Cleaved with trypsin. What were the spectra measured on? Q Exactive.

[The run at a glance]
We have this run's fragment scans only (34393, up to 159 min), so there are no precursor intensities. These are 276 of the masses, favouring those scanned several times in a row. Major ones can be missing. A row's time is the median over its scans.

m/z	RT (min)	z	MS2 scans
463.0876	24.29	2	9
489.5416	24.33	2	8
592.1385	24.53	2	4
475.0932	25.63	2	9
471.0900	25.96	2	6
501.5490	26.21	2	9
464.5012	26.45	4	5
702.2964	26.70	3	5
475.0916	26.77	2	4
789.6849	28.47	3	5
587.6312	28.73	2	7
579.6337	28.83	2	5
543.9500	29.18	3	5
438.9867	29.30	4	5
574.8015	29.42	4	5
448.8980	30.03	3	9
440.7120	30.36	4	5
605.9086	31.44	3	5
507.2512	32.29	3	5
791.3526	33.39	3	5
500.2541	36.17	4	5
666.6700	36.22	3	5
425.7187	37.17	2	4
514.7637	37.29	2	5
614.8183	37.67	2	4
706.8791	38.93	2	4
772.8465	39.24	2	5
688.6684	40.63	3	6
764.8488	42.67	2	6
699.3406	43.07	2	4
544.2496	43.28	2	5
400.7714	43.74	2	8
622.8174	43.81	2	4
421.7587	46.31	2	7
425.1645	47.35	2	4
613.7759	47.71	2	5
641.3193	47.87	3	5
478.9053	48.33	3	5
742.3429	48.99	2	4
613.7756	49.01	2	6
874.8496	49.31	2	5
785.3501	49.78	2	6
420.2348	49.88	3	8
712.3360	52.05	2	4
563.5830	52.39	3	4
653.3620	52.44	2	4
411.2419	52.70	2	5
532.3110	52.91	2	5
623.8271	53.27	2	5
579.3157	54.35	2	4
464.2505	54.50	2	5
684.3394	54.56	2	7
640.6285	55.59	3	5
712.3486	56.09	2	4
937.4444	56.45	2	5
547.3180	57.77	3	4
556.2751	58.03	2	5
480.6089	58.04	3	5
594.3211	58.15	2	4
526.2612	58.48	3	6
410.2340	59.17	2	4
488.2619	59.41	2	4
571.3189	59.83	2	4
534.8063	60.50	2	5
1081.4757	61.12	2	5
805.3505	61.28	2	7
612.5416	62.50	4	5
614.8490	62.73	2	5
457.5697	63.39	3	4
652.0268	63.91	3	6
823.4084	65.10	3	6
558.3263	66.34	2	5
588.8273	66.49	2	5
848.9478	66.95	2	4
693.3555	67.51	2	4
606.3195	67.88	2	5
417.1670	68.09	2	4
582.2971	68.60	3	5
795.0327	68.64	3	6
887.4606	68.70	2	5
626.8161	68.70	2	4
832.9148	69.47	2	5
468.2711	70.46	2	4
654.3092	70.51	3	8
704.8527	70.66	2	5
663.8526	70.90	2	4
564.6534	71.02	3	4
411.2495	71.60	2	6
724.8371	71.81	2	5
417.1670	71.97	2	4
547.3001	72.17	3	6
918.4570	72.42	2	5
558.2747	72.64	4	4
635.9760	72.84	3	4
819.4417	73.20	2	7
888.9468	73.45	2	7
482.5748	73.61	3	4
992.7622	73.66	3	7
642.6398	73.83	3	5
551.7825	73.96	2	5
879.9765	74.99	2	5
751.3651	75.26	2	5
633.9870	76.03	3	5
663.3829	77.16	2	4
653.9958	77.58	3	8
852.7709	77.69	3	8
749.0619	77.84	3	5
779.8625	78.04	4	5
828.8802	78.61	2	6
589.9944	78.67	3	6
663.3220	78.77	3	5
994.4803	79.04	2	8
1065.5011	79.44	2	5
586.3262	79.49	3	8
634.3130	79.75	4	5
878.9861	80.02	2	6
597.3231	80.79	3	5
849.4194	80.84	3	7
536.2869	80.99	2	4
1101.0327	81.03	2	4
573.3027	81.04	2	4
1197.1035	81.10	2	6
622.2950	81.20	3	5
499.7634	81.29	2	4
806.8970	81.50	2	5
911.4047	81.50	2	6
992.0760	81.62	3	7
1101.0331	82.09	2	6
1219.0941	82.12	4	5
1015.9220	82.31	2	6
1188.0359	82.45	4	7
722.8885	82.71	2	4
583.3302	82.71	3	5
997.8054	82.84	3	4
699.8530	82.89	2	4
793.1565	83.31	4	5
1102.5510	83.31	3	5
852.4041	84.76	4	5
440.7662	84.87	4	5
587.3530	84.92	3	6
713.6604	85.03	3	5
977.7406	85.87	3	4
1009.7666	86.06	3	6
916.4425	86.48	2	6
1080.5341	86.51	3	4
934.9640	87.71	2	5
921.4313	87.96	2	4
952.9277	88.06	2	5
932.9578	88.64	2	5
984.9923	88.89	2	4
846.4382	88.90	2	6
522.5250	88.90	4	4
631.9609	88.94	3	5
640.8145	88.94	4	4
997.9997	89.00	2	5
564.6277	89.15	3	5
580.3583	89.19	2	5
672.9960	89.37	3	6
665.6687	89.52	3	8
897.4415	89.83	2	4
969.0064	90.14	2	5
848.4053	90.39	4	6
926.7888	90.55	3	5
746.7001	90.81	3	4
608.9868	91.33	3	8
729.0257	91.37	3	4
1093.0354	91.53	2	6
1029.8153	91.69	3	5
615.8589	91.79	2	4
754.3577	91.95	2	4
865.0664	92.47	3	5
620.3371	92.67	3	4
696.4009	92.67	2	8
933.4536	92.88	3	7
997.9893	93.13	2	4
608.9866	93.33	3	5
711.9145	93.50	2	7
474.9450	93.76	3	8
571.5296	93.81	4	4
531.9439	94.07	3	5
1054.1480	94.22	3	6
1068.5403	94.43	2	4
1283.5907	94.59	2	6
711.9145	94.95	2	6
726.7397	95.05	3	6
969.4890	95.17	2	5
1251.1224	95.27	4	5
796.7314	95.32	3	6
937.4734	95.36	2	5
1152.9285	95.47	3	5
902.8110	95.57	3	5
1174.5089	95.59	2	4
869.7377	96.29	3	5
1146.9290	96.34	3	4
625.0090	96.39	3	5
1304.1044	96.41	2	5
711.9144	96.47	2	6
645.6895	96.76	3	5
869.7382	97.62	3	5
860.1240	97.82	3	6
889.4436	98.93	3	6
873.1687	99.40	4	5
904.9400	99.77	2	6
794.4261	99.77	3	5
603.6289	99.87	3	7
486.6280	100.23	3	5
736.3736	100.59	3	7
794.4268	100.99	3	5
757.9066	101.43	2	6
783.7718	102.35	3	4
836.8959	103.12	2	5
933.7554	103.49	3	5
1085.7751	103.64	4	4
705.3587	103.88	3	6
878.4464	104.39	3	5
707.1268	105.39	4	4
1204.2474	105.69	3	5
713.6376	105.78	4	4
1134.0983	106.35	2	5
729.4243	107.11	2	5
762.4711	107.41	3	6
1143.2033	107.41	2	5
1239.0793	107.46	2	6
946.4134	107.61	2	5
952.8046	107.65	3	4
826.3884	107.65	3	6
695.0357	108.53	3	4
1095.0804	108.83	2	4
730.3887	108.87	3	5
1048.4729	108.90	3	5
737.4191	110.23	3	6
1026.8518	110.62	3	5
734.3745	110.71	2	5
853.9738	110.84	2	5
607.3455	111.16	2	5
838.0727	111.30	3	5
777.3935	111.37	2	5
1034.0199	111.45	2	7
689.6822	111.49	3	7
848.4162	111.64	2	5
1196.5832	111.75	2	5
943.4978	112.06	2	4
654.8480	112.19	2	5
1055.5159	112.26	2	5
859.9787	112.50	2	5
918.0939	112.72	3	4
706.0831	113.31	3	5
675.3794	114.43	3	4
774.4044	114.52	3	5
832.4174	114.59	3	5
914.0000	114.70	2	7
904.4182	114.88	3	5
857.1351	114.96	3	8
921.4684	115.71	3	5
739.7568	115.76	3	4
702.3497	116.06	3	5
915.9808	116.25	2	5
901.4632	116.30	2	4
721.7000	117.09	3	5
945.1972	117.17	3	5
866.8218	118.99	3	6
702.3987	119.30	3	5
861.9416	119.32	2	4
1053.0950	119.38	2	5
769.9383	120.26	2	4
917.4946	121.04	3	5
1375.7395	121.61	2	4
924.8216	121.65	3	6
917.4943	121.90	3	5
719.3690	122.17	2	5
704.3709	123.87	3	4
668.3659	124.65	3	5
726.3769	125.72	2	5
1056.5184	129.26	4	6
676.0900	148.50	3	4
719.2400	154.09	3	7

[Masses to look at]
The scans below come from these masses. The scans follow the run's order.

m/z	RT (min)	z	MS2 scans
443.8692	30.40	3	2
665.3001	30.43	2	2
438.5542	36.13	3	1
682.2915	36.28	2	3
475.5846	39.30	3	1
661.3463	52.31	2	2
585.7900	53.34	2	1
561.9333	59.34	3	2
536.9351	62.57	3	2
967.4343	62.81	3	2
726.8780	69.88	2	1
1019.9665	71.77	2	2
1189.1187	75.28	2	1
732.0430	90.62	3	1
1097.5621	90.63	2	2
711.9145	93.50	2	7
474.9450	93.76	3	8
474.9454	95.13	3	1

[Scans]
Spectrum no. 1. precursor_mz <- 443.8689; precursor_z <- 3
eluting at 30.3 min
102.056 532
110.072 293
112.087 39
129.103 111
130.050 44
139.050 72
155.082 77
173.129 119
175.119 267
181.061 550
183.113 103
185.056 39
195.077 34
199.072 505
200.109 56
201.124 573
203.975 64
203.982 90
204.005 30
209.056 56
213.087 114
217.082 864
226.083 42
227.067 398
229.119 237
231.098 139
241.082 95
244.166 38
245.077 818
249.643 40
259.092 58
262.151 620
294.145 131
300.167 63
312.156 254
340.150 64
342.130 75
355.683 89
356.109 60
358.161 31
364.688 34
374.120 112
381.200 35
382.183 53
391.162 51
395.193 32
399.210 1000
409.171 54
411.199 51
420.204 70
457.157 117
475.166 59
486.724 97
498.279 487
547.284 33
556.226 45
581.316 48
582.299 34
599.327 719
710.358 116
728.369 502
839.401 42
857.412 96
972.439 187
Ion assignments:
y1 +R: 175.119
y2 +S: 262.151
y3 +H: 399.210
y3 2+: 200.109
y4 +V: 498.279
y4 2+: 249.643
y5 +T: 599.327
y5 2+: 300.167
y6 +E: 728.369
y6 2+: 364.688
y7 +E: 857.412
y8 +D: 972.439
y8 2+: 486.724
b2 +ED: 245.077
b3 +I: 358.161
y3-H2O: 381.200
y3-NH3: 382.183
y5-H2O: 581.316
y5-NH3: 582.299
y6-H2O: 710.358
y6-H2O 2+: 355.683
y7-H2O: 839.401
y7-H2O 2+: 420.204
b2-H2O: 227.067
b3-H2O: 340.150
a1: 102.056
a2: 217.082
internal-TV-CO: 173.129
internal-TV-H2O: 183.113
internal-TV: 201.124
internal-ET-H2O: 213.087
internal-DI: 229.119
internal-ET: 231.098
internal-EE-H2O: 241.082
internal-EE: 259.092
internal-DEE-H2O: 356.109
internal-DEE: 374.120
internal-DEET: 475.166
Imm-H: 110.072
Imm-R-NH3: 112.087
Best hit: EDIDEETVHSR
Confidence: 0.99

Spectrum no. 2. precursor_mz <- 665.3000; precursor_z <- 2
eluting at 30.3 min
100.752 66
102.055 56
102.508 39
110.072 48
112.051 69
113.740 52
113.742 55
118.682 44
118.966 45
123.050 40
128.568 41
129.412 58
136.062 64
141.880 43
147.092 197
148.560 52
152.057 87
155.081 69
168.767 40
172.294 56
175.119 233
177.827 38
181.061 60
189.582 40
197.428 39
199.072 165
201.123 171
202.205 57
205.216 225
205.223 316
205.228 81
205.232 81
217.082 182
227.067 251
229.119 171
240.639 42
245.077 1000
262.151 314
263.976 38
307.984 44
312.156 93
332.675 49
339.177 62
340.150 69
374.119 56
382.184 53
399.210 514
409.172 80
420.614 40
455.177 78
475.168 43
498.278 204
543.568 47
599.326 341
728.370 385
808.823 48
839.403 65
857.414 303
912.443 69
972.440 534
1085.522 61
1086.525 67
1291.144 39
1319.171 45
The same neutral mass as scan 1, at another charge and at about the same time. The peaks in common include that scan's y1, y2, y3, y4, y5, y6, y7 and y8.
Ion assignments:
y1 +R: 175.119
y2 +S: 262.151
y3 +H: 399.210
y4 +V: 498.278
y5 +T: 599.326
y6 +E: 728.370
y7 +E: 857.414
y8 +D: 972.440
y9 +I: 1085.522
b2 +ED: 245.077
y3-NH3: 382.184
y7-H2O: 839.403
b2-H2O: 227.067
b3-H2O: 340.150
b4-H2O: 455.177
a1: 102.055
a2: 217.082
internal-TV: 201.123
internal-DI: 229.119
internal-DEE: 374.119
internal-DEET: 475.168
Imm-H: 110.072
y9 13C: 1086.525
Best hit: EDIDEETVHSR
Confidence: 0.99

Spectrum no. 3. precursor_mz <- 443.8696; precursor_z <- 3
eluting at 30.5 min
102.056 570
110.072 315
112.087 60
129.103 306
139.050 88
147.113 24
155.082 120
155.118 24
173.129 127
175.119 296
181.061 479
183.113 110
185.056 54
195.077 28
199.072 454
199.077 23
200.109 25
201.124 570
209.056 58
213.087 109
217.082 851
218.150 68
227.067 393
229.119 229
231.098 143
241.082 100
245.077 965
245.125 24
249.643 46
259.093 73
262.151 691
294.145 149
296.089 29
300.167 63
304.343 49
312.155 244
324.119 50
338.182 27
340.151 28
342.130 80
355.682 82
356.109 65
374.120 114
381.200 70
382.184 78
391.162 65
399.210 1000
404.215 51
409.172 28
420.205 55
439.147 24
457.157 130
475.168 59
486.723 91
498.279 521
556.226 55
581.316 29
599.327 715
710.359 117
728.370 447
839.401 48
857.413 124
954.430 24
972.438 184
Same neutral mass as scan 2, in a different charge state and at about the same time. The peaks in common include that scan's y1, y2, y3, y4, y5, y6, y7 and y8.
Ion assignments:
y1 +R: 175.119
y2 +S: 262.151
y3 +H: 399.210
y3 2+: 200.109
y4 +V: 498.279
y4 2+: 249.643
y5 +T: 599.327
y5 2+: 300.167
y6 +E: 728.370
y7 +E: 857.413
y8 +D: 972.438
y8 2+: 486.723
b2 +ED: 245.077
y2-NH3: 245.125
y3-H2O: 381.200
y3-NH3: 382.184
y5-H2O: 581.316
y6-H2O: 710.359
y6-H2O 2+: 355.682
y7-H2O: 839.401
y7-H2O 2+: 420.205
y8-H2O: 954.430
b2-H2O: 227.067
b3-H2O: 340.151
a1: 102.056
a2: 217.082
internal-TV-CO: 173.129
internal-TV-H2O: 183.113
internal-TV: 201.124
internal-ET-H2O: 213.087
internal-DI: 229.119
internal-ET: 231.098
internal-EE-H2O: 241.082
internal-EE: 259.093
internal-TVH: 338.182
internal-DEE-H2O: 356.109
internal-DEE: 374.120
internal-DEET: 475.168
Imm-H: 110.072
Imm-R-NH3: 112.087
Best hit: EDIDEETVHSR
Confidence: 0.99

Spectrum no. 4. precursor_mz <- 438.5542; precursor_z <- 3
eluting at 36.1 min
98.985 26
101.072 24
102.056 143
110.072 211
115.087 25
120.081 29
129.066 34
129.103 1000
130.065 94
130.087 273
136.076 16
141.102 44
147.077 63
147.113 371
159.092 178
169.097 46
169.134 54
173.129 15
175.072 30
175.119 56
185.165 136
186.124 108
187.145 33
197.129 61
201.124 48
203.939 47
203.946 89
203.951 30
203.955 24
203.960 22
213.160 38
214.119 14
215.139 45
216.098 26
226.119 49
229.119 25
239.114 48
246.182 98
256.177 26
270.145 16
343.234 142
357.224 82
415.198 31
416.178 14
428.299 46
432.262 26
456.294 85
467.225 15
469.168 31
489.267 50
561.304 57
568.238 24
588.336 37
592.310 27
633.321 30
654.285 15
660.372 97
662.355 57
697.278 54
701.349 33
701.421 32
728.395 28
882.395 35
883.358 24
Ion assignments:
y1 +K: 147.113
y2 +V: 246.182
y3 +W: 432.262
y4 +E: 561.304
y5 +V: 660.372
b2 +GK: 186.124
b4 +DD: 416.178
b6 +TH: 654.285
b8 +VE: 882.395
y1-H2O: 129.103
y1-NH3: 130.087
b2-NH3: 169.097
internal-VEW: 415.198
internal-THVE: 467.225
internal-DDTH: 469.168
Imm-E: 102.056
Imm-H: 110.072
Imm-W: 159.092
Best hit: GKDDTHVEWVK
Confidence: 0.99

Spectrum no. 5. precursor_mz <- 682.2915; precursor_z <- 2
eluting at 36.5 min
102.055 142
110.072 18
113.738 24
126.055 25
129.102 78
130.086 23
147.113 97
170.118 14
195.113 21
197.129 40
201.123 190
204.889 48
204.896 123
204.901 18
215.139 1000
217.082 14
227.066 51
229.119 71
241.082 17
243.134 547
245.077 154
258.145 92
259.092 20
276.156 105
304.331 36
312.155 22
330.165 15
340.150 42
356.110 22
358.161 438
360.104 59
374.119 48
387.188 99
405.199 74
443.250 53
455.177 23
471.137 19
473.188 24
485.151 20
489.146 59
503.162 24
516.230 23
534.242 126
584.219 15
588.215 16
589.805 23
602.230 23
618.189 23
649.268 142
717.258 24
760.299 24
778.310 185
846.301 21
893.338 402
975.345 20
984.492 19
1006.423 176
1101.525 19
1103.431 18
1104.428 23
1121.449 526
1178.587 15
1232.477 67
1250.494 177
Ion assignments:
y1 +K: 147.113
y2 +E: 276.156
y3 +E: 405.199
y4 +E: 534.242
y5 +N(deam): 649.268
y6 +E: 778.310
y7 +D: 893.338
y8 +I: 1006.423
y9 +D: 1121.449
y10 +E: 1250.494
b2 +IE: 243.134
b3 +D: 358.161
y1-H2O: 129.102
y1-NH3: 130.086
y2-H2O: 258.145
y3-H2O: 387.188
y4-H2O: 516.230
y6-H2O: 760.299
y9-H2O: 1103.431
y9-NH3: 1104.428
y10-H2O: 1232.477
b3-H2O: 340.150
a2: 215.139
a3: 330.165
internal-DI-CO: 201.123
internal-ED-CO: 217.082
internal-ED-H2O: 227.066
internal-DI: 229.119
internal-EE-H2O: 241.082
internal-ED: 245.077
internal-EE: 259.092
internal-EN(deam)E-H2O: 356.110
internal-DEN(deam): 360.104
internal-EN(deam)E: 374.119
internal-EDID: 473.188
internal-DEN(deam)E: 489.146
internal-EN(deam)EE: 503.162
Imm-E: 102.055
Best hit: IEDIDEN(deam)EEEK
Confidence: 0.99

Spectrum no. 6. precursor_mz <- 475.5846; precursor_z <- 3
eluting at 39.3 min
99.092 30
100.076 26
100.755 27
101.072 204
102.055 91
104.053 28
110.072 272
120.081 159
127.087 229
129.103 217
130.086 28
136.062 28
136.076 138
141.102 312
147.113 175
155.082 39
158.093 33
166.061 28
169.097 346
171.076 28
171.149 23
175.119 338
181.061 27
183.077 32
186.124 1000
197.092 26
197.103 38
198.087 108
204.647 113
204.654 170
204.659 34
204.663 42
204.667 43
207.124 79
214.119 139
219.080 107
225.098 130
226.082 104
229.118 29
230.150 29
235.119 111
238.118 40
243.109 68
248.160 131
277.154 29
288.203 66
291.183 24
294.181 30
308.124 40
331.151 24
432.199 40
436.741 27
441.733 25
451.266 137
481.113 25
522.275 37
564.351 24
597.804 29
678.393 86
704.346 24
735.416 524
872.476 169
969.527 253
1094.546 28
Ion assignments:
y1 +R: 175.119
y2 +I: 288.203
y3 +Y: 451.266
y4 +I: 564.351
y5 +N: 678.393
y6 +G: 735.416
y7 +H: 872.476
y7 2+: 436.741
y8 +P: 969.527
b2 +NV: 214.119
y1-NH3: 158.093
y10-NH3 2+: 597.804
b2-NH3: 197.092
a2: 186.124
internal-PH-CO: 207.124
internal-PH: 235.119
internal-QN: 243.109
internal-IY: 277.154
Imm-Q: 101.072
Imm-H: 110.072
Imm-Y: 136.076
Best hit: NVQNPHGNIYIR
Confidence: 0.99

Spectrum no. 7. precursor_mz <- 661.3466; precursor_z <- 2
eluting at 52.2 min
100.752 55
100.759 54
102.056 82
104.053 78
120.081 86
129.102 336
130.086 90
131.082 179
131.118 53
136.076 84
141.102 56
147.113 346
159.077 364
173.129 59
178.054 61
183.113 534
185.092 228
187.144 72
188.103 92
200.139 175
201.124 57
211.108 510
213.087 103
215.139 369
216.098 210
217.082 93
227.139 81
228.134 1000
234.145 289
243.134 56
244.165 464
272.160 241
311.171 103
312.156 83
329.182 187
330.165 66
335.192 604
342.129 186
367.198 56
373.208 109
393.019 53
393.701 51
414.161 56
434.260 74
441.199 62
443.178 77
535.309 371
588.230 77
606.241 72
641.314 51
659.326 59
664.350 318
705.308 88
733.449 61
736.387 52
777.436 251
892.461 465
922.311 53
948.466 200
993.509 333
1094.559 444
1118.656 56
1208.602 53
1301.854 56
Ion assignments:
y1 +K: 147.113
y2 +S: 234.145
y3 +T: 335.192
y4 +V: 434.260
y5 +T: 535.309
y6 +E: 664.350
y7 +L: 777.436
y8 +D: 892.461
y9 +T: 993.509
y10 +T: 1094.559
y11 +N: 1208.602
b2 +LN: 228.134
b3 +T: 329.182
y1-H2O: 129.102
y1-NH3: 130.086
b2-NH3: 211.108
b3-H2O: 311.171
b3-NH3: 312.156
b6-NH3: 641.314
a2: 200.139
internal-TV-CO: 173.129
internal-TV-H2O: 183.113
internal-NT-CO: 188.103
internal-TV: 201.124
internal-LE-CO: 215.139
internal-NT: 216.098
internal-TD: 217.082
internal-LE: 243.134
internal-TDL: 330.165
Imm-E: 102.056
Best hit: LNTTDLETVTSK
Confidence: 0.99

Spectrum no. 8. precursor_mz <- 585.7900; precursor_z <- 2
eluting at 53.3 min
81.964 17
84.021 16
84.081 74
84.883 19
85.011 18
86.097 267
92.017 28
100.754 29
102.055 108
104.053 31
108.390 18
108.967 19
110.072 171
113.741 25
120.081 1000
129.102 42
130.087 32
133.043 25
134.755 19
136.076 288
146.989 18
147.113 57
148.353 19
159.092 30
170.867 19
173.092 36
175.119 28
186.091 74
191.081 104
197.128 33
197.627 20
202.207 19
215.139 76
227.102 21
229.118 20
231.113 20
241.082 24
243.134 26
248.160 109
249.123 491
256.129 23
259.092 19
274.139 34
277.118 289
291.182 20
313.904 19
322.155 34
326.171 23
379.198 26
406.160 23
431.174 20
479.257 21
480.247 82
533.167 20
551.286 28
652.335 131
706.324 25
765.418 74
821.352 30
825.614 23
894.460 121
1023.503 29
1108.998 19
Ion assignments:
y1 +K: 147.113
y2 +T: 248.160
y3 +M: 379.198
y4 +T: 480.247
y5 +A: 551.286
y6 +T: 652.335
y7 +I: 765.418
y8 +E: 894.460
y9 +E: 1023.503
b2 +FE: 277.118
b3 +E: 406.160
y1-H2O: 129.102
y1-NH3: 130.087
a2: 249.123
internal-TA: 173.092
internal-IT-H2O: 197.128
internal-IT: 215.139
internal-EE-H2O: 241.082
internal-EI: 243.134
internal-TAT-H2O: 256.129
internal-EE: 259.092
internal-TAT: 274.139
Imm-K-NH3: 84.081
Imm-L/I: 86.097
Imm-E: 102.055
Imm-M: 104.053
Imm-F: 120.081
Best hit: FEEITATMTK
Confidence: 0.99

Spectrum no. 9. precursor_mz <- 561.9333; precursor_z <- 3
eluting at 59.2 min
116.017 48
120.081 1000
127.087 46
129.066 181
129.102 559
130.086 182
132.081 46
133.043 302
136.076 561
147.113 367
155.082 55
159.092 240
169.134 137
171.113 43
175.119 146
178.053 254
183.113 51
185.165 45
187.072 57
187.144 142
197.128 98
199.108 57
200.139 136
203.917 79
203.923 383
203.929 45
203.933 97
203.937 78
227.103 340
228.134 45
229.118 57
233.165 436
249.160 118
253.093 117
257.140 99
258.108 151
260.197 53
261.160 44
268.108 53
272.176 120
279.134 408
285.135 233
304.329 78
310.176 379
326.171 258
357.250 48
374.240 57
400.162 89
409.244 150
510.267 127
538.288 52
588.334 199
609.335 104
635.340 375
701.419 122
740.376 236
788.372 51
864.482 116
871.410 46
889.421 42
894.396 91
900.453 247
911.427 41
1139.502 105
Ion assignments:
y1 +K: 147.113
y2 +Y: 310.176
y3 +V: 409.244
y4 +E: 538.288
y5 +P: 635.340
y9: 1139.502
b2 +LF: 261.160
b6: 788.372
b7 +T: 889.421
y1-H2O: 129.102
y1-NH3: 130.086
b7-H2O: 871.410
a2: 233.165
internal-PEV: 326.171
internal-FHD: 400.162
Imm-F: 120.081
Imm-C(cam): 133.043
Imm-Y: 136.076
Best hit: LFFHDQTC(cam)PEVYK
Confidence: 0.99

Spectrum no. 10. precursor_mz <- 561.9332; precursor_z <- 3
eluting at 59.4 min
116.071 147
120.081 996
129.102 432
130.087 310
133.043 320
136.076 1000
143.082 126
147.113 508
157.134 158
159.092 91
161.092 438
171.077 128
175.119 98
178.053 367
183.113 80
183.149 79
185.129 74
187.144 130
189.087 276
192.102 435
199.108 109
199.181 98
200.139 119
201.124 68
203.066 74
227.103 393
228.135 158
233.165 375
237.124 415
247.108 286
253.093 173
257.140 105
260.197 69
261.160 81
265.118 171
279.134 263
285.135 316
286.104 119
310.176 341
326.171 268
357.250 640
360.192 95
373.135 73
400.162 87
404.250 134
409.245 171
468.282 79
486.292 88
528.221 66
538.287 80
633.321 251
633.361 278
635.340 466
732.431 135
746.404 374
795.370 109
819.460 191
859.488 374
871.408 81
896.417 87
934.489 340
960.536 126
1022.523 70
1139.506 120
The same precursor as scan 9 and at about the same time. Recurring here: scan 9's b2, y1, y2, y3, y4, y5 and y9.
Ion assignments:
y1 +K: 147.113
y2 +Y: 310.176
y3 +V: 409.245
y4 +E: 538.287
y5 +P: 635.340
y6 +C(cam): 795.370
y7 +T: 896.417
y9 +DQ: 1139.506
b2 +LF: 261.160
y1-H2O: 129.102
y1-NH3: 130.087
b7-H2O: 871.408
a2: 233.165
internal-PEV: 326.171
internal-FHD: 400.162
internal-FHDQ: 528.221
Imm-F: 120.081
Imm-C(cam): 133.043
Imm-Y: 136.076
Best hit: LFFHDQTC(cam)PEVYK
Confidence: 0.99

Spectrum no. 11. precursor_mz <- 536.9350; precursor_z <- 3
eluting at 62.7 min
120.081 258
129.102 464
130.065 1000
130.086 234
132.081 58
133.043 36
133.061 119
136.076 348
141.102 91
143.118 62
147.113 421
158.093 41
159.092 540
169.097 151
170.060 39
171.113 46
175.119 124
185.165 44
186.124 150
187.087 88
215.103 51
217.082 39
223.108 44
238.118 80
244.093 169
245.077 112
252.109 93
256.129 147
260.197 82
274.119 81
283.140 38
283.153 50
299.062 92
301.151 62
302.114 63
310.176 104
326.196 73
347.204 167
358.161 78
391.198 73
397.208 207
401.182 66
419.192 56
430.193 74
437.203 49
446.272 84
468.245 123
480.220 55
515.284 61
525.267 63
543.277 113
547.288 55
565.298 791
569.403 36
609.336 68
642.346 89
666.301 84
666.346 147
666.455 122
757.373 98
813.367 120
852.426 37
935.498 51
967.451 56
Ion assignments:
y1 +K: 147.113
y2 +Y: 310.176
y3 +S: 397.208
y4 +A: 468.245
y5 +P: 565.298
y5 2+: 283.153
y6 +T: 666.346
y7 +W: 852.426
y8 +D: 967.451
b2 +GK: 186.124
b3 +D: 301.151
b4 +E: 430.193
b5 +I: 543.277
b6 +V: 642.346
b7 +D: 757.373
y1-H2O: 129.102
y1-NH3: 130.086
y5-H2O: 547.288
b2-NH3: 169.097
b3-H2O: 283.140
b5-H2O: 525.267
a5: 515.284
internal-VD: 215.103
internal-DE-CO: 217.082
internal-PAS-H2O: 238.118
internal-DE: 245.077
internal-PAS: 256.129
internal-DW-CO: 274.119
internal-DW: 302.114
internal-DEI: 358.161
internal-VDW: 401.182
internal-PASY: 419.192
Imm-Y: 136.076
Imm-W: 159.092
Best hit: GKDEIVDWTPASYK
Confidence: 0.99

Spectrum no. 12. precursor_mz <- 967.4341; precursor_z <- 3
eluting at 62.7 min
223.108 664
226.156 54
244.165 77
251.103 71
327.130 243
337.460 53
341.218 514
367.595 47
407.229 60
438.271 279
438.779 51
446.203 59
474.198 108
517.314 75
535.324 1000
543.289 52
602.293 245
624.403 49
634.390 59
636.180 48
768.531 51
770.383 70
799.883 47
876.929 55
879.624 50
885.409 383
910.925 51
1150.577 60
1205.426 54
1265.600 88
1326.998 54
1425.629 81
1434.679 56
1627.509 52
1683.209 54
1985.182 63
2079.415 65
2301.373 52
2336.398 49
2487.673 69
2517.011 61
Ion assignments:
y2 +PK: 244.165
y3 +P: 341.218
y4 +P: 438.271
y5 +P: 535.324
y6 +V: 634.390
y11: 1150.577
y12 +D: 1265.600
y13 +C(cam): 1425.629
b2 +SY: 251.103
y2-H2O: 226.156
a2: 223.108
internal-PGGD: 327.130
internal-PGGDF: 474.198
internal-PGGDFK: 602.293
Best hit: SYPGGDFKPADPGWC(cam)DSNGEEVPPPPK
Confidence: 0.90

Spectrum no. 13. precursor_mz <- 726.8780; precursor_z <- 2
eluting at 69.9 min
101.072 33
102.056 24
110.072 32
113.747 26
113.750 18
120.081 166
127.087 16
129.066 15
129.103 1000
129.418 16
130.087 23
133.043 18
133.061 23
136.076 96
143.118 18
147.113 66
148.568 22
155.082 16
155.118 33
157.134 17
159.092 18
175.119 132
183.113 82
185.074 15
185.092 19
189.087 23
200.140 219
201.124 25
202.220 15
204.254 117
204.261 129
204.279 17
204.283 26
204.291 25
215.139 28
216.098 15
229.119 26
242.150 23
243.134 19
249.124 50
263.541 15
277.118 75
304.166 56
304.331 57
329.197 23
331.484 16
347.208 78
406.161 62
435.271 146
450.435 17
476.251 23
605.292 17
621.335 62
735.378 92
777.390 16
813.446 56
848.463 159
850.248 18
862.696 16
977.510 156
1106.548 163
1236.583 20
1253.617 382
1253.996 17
Ion assignments:
y1 +R: 175.119
y3 +LF: 435.271
y5 +AD: 621.335
y6 +N: 735.378
y7 +I: 848.463
y8 +E: 977.510
y9 +E: 1106.548
y10 +F: 1253.617
b2 +AK: 200.140
b3 +F: 347.208
b4 +E: 476.251
b5 +E: 605.292
y10-NH3: 1236.583
b2-NH3: 183.113
b3-H2O: 329.197
internal-DL-CO: 201.124
internal-EI-CO: 215.139
internal-DL: 229.119
internal-EI: 243.134
internal-FE-CO: 249.124
internal-FE: 277.118
internal-FEE: 406.161
Imm-E: 102.056
Imm-F: 120.081
Best hit: AKFEEINADLFR
Confidence: 0.99

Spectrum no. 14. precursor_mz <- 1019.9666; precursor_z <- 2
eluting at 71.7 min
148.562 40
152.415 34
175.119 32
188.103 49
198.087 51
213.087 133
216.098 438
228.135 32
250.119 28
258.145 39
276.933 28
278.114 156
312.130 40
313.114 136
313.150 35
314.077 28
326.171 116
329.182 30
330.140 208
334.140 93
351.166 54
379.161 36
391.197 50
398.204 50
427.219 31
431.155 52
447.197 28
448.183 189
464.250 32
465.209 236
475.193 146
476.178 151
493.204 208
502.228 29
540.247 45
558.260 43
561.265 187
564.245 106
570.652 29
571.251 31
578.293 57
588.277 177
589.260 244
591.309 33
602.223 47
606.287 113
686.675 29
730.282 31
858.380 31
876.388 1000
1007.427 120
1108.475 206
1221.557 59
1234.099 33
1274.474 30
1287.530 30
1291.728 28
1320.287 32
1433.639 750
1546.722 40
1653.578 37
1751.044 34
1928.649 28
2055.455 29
Ion assignments:
y4: 564.245
y7 +PNT: 876.388
y8 +M: 1007.427
y9 +T: 1108.475
y10 +I: 1221.557
y12 +PD: 1433.639
y13 +L: 1546.722
b2 +NT: 216.098
b4 +GG: 330.140
b5 +Y: 493.204
b6 +L: 606.287
y2-NH3: 258.145
y7-H2O: 858.380
b2-H2O: 198.087
b4-H2O: 312.130
b4-NH3: 313.114
b5-H2O: 475.193
b5-NH3: 476.178
b6-H2O: 588.277
b6-NH3: 589.260
a2: 188.103
a5: 465.209
a6: 578.293
internal-PD: 213.087
internal-GGY: 278.114
internal-PNT: 313.150
internal-LPD: 326.171
internal-TGGY: 379.161
internal-GGYL: 391.197
internal-PDIT: 427.219
internal-PDITM: 558.260
internal-PNTC(cam)E: 602.223
internal-PNTC(cam)EQ: 730.282
Best hit: NTGGYLPDITMPNTC(cam)EQK
Confidence: 0.99

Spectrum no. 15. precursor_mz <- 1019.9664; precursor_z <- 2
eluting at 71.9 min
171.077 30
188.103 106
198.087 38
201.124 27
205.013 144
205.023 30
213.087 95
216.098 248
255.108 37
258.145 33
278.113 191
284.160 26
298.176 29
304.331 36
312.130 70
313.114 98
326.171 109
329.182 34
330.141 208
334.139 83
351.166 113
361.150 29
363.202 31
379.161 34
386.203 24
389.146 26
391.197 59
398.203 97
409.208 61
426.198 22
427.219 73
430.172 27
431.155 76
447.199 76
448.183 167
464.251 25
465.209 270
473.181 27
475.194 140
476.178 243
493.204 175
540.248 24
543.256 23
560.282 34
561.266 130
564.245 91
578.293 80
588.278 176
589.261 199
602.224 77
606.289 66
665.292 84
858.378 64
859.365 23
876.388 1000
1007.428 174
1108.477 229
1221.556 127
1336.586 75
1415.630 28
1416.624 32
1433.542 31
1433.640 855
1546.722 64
Same precursor as scan 14 and at about the same time. Shared peaks include scan 14's b6, y4, y7, y8, y9, y10, y12 and y13.
Ion assignments:
y4: 564.245
y5 +T: 665.292
y7 +PN: 876.388
y8 +M: 1007.428
y9 +T: 1108.477
y10 +I: 1221.556
y11 +D: 1336.586
y12 +P: 1433.640
y13 +L: 1546.722
b2 +NT: 216.098
b4 +GG: 330.141
b5 +Y: 493.204
b6 +L: 606.289
y2-NH3: 258.145
y3-H2O: 386.203
y7-H2O: 858.378
y7-NH3: 859.365
y12-H2O: 1415.630
y12-NH3: 1416.624
b2-H2O: 198.087
b3-H2O: 255.108
b4-H2O: 312.130
b4-NH3: 313.114
b5-H2O: 475.194
b5-NH3: 476.178
b6-H2O: 588.278
b6-NH3: 589.261
a2: 188.103
a5: 465.209
a6: 578.293
internal-PD: 213.087
internal-GGY: 278.113
internal-LPD: 326.171
internal-TGGY: 379.161
internal-GGYL: 391.197
internal-PDIT: 427.219
internal-PNTC(cam): 473.181
internal-PNTC(cam)E: 602.224
Best hit: NTGGYLPDITMPNTC(cam)EQK
Confidence: 0.99

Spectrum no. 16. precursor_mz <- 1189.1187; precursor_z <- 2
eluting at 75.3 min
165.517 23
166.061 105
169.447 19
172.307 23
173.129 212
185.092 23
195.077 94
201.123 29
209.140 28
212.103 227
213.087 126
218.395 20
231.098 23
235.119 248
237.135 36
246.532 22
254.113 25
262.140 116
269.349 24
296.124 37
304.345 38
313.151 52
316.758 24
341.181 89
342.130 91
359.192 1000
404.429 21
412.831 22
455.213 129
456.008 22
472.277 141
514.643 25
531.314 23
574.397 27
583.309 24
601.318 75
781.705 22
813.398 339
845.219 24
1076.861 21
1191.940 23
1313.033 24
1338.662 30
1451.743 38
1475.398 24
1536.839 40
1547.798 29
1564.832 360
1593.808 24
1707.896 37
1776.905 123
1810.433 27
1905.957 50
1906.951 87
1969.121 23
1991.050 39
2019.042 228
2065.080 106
Ion assignments:
y2 +DK: 262.140
y3 +P: 359.192
y4 +L: 472.277
y5 +E: 601.318
y7 +PD: 813.398
y18: 2065.080
b2 +NP: 212.103
b3 +T: 313.151
b12: 1338.662
b13 +L: 1451.743
b14 +L: 1564.832
b16 +PD: 1776.905
b17 +E: 1905.957
b18 +L: 2019.042
y3-H2O: 341.181
y5-H2O: 583.309
b2-NH3: 195.077
b3-NH3: 296.124
b14-NH3: 1547.798
a14: 1536.839
a18: 1991.050
internal-PD-CO: 185.092
internal-PD: 213.087
internal-PDE: 342.130
internal-LPDE: 455.213
b17 13C: 1906.951
Best hit: NPTPTAQTLREELLPDELPDK
Confidence: 0.90

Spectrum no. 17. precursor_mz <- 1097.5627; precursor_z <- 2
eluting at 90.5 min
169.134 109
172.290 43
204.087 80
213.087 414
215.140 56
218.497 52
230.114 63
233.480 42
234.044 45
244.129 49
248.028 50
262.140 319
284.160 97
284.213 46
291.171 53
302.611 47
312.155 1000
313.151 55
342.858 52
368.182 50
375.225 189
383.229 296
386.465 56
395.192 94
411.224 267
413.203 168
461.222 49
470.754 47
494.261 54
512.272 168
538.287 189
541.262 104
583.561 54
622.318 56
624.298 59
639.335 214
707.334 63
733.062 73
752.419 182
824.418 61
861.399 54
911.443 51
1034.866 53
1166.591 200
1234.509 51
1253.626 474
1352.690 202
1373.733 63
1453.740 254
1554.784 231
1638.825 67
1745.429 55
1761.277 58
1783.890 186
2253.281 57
Ion assignments:
y2 +DK: 262.140
y3 +I: 375.225
y4 +Y: 538.287
y5 +T: 639.335
y6 +L: 752.419
y10: 1166.591
y11 +S: 1253.626
y12 +V: 1352.690
y13 +T: 1453.740
y14 +T: 1554.784
y16 +TQ: 1783.890
b3 +VPD: 312.155
b4 +V: 411.224
b5 +T: 512.272
y2-H2O: 244.129
b5-H2O: 494.261
b6-H2O: 622.318
b8-H2O: 824.418
b16-H2O: 1638.825
a2: 169.134
a3: 284.160
a4: 383.229
internal-PD: 213.087
internal-LT: 215.140
internal-TQ: 230.114
internal-PDVT: 413.203
internal-PDVTQ: 541.262
Best hit: VPDVTQTTVSGLEDLTYIDK
Confidence: 0.99

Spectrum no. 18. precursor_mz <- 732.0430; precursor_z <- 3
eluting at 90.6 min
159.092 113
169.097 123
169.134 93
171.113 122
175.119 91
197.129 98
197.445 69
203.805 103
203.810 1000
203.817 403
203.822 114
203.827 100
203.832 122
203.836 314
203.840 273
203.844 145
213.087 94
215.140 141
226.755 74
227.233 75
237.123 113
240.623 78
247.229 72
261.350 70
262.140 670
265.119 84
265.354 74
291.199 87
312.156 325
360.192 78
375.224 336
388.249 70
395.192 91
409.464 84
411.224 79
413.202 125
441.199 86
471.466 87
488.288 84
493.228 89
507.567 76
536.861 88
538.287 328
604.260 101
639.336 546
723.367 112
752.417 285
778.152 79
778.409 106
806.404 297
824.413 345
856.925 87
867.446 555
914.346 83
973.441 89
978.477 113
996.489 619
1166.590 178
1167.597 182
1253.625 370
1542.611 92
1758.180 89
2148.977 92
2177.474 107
Same neutral mass as scan 17, at another charge and at about the same time. Recurring here: scan 17's b4, y2, y3, y4, y5, y6, y10 and y11.
Ion assignments:
y2 +DK: 262.140
y3 +I: 375.224
y4 +Y: 538.287
y5 +T: 639.336
y6 +L: 752.417
y7 +D: 867.446
y8 +E: 996.489
y10 +GL: 1166.590
y11 +S: 1253.625
b2 +VP: 197.129
b3 +D: 312.156
b4 +V: 411.224
y8-H2O: 978.477
b7-H2O: 723.367
b8-H2O: 824.413
a2: 169.134
internal-GL: 171.113
internal-PD: 213.087
internal-LT: 215.140
internal-TY-CO: 237.123
internal-TY: 265.119
internal-PDVT: 413.202
internal-DLTY: 493.228
y10 13C: 1167.597
Best hit: VPDVTQTTVSGLEDLTYIDK
Confidence: 0.99

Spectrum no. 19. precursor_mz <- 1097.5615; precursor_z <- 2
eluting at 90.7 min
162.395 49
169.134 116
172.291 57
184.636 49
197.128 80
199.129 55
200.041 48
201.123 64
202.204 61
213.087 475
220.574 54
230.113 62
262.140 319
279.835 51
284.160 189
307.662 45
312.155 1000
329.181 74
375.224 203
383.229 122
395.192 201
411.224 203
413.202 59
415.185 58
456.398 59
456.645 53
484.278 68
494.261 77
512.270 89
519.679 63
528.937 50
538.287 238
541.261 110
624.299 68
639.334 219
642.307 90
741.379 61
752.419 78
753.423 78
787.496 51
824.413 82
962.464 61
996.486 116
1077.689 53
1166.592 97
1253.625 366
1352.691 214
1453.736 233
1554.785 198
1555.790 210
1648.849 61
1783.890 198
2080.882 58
The same neutral mass as scan 18, at another charge and at about the same time. Shared peaks include scan 18's y2, y3, y4, y5, y6, y8, y10 and y11.
Ion assignments:
y2 +DK: 262.140
y3 +I: 375.224
y4 +Y: 538.287
y5 +T: 639.334
y6 +L: 752.419
y8 +ED: 996.486
y10 +GL: 1166.592
y11 +S: 1253.625
y12 +V: 1352.691
y13 +T: 1453.736
y14 +T: 1554.785
y16 +TQ: 1783.890
b2 +VP: 197.128
b3 +D: 312.155
b4 +V: 411.224
b5 +T: 512.270
b7 +QT: 741.379
b15: 1555.790
b5-H2O: 494.261
b8-H2O: 824.413
a2: 169.134
a3: 284.160
a4: 383.229
a5: 484.278
internal-VT: 201.123
internal-PD: 213.087
internal-TQ: 230.113
internal-VTQ: 329.181
internal-PDVT: 413.202
internal-GLED: 415.185
internal-PDVTQ: 541.261
internal-PDVTQT: 642.307
Best hit: VPDVTQTTVSGLEDLTYIDK
Confidence: 0.99

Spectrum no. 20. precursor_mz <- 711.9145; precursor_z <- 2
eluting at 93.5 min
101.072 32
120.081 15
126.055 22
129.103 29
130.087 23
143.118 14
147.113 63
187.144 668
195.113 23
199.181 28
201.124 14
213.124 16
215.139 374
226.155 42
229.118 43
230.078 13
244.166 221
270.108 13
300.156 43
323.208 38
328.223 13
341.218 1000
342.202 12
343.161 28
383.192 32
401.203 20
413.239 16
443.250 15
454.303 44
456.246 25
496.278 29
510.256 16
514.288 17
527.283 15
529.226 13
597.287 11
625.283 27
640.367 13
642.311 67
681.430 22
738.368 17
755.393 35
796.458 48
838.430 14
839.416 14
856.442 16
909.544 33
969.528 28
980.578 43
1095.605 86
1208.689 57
Ion assignments:
y1 +K: 147.113
y2 +P: 244.166
y3 +P: 341.218
y4 +I: 454.303
y6 +NI: 681.430
y7 +D: 796.458
y8 +L: 909.544
y9 +A: 980.578
y10 +D: 1095.605
y11 +I: 1208.689
b2 +TL: 215.139
b3 +I: 328.223
b4 +D: 443.250
b5 +A: 514.288
b8 +LDN: 856.442
b9 +I: 969.528
y1-H2O: 129.103
y1-NH3: 130.087
y2-H2O: 226.155
y3-H2O: 323.208
b5-H2O: 496.278
b8-H2O: 838.430
b8-NH3: 839.416
a2: 187.144
internal-PP: 195.113
internal-ID-CO: 201.124
internal-ID: 229.118
internal-DN: 230.078
internal-IDA: 300.156
internal-LID: 342.202
internal-LDN: 343.161
internal-LIDA: 413.239
internal-LDNI: 456.246
Best hit: TLIDALDNIIPPK
Confidence: 0.99

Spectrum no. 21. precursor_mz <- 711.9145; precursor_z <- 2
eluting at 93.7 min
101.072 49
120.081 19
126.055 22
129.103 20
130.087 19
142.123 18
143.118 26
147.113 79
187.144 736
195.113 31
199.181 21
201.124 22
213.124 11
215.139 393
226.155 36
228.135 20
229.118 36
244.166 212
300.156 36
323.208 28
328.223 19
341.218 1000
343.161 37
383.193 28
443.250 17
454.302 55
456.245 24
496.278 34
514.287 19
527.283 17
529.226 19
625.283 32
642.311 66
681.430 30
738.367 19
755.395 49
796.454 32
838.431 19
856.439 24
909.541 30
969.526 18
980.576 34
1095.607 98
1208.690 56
The same precursor as scan 20 and at about the same time. Recurring here: scan 20's y3, y4, y6, y7, y8, y9, y10 and y11.
Ion assignments:
y1 +K: 147.113
y2 +P: 244.166
y3 +P: 341.218
y4 +I: 454.302
y6 +NI: 681.430
y7 +D: 796.454
y8 +L: 909.541
y9 +A: 980.576
y10 +D: 1095.607
y11 +I: 1208.690
b2 +TL: 215.139
b3 +I: 328.223
b4 +D: 443.250
b5 +A: 514.287
b8 +LDN: 856.439
b9 +I: 969.526
y1-H2O: 129.103
y1-NH3: 130.087
y2-H2O: 226.155
y3-H2O: 323.208
b5-H2O: 496.278
b8-H2O: 838.431
a2: 187.144
internal-PP: 195.113
internal-ID-CO: 201.124
internal-NI: 228.135
internal-ID: 229.118
internal-IDA: 300.156
internal-LDN: 343.161
internal-LDNI: 456.245
Best hit: TLIDALDNIIPPK
Confidence: 0.99

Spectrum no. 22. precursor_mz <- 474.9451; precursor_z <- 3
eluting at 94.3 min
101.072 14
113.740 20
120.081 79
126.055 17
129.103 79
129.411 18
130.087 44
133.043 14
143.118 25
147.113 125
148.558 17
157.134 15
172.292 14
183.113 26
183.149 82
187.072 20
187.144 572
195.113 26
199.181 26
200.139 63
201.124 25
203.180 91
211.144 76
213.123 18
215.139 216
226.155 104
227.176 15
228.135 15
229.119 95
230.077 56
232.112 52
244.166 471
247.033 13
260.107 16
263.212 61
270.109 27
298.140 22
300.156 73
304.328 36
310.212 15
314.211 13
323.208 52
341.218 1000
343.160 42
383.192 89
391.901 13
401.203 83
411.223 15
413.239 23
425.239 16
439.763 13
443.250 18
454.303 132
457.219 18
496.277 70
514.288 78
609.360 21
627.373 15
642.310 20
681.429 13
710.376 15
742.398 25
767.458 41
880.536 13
Same neutral mass as scan 20, in a different charge state. Recurring here: that scan's b2, b4, b5, y1, y2, y3, y4 and y6.
Ion assignments:
y1 +K: 147.113
y2 +P: 244.166
y3 +P: 341.218
y4 +I: 454.303
y6 +NI: 681.429
b2 +TL: 215.139
b4 +ID: 443.250
b5 +A: 514.288
b6 +L: 627.373
b7 +D: 742.398
y1-H2O: 129.103
y1-NH3: 130.087
y2-H2O: 226.155
y3-H2O: 323.208
b3-H2O: 310.212
b4-H2O: 425.239
b5-H2O: 496.277
b6-H2O: 609.360
a2: 187.144
internal-IP-CO: 183.149
internal-DA: 187.072
internal-PP: 195.113
internal-LI-CO: 199.181
internal-NI-CO: 200.139
internal-ID-CO: 201.124
internal-IP: 211.144
internal-LI: 227.176
internal-NI: 228.135
internal-ID: 229.119
internal-DN: 230.077
internal-IDA: 300.156
internal-LDN: 343.160
internal-LIDA: 413.239
Best hit: TLIDALDNIIPPK
Confidence: 0.99

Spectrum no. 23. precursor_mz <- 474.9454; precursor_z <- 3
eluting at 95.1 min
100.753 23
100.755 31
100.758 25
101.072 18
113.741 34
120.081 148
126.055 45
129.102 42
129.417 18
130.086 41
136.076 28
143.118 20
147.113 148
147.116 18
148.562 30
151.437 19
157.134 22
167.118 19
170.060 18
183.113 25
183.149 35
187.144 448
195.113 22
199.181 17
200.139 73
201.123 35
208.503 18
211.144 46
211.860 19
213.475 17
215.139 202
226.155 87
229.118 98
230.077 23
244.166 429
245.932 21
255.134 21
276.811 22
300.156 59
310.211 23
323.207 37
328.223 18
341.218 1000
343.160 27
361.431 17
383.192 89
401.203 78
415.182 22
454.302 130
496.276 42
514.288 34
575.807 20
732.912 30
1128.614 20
The same neutral mass as scan 20, at another charge, but 2 min later. Recurring here: scan 20's b2, b3, b5, y1, y2, y3 and y4.
Ion assignments:
y1 +K: 147.113
y2 +P: 244.166
y3 +P: 341.218
y4 +I: 454.302
b2 +TL: 215.139
b3 +I: 328.223
b5 +DA: 514.288
y1-H2O: 129.102
y1-NH3: 130.086
y2-H2O: 226.155
y3-H2O: 323.207
b3-H2O: 310.211
b5-H2O: 496.276
a2: 187.144
internal-PP-CO: 167.118
internal-IP-CO: 183.149
internal-PP: 195.113
internal-ID-CO: 201.123
internal-IP: 211.144
internal-ID: 229.118
internal-DN: 230.077
internal-IDA: 300.156
internal-LDN: 343.160
internal-DALD: 415.182
Best hit: TLIDALDNIIPPK
Confidence: 0.99

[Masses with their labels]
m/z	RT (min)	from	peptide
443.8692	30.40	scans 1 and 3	EDIDEETVHSR
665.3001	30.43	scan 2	EDIDEETVHSR
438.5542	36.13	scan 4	GKDDTHVEWVK
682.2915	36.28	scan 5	IEDIDEN(deam)EEEK
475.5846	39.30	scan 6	NVQNPHGNIYIR
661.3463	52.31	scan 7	LNTTDLETVTSK
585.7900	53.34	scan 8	FEEITATMTK
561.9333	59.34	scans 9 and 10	LFFHDQTC(cam)PEVYK
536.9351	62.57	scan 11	GKDEIVDWTPASYK
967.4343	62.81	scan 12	SYPGGDFKPADPGWC(cam)DSNGEEVPPPPK
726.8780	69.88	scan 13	AKFEEINADLFR
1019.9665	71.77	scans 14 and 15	NTGGYLPDITMPNTC(cam)EQK
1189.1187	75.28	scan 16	NPTPTAQTLREELLPDELPDK
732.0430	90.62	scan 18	VPDVTQTTVSGLEDLTYIDK
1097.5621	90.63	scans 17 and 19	VPDVTQTTVSGLEDLTYIDK
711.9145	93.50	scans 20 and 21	TLIDALDNIIPPK
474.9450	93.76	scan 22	TLIDALDNIIPPK
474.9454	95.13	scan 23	TLIDALDNIIPPK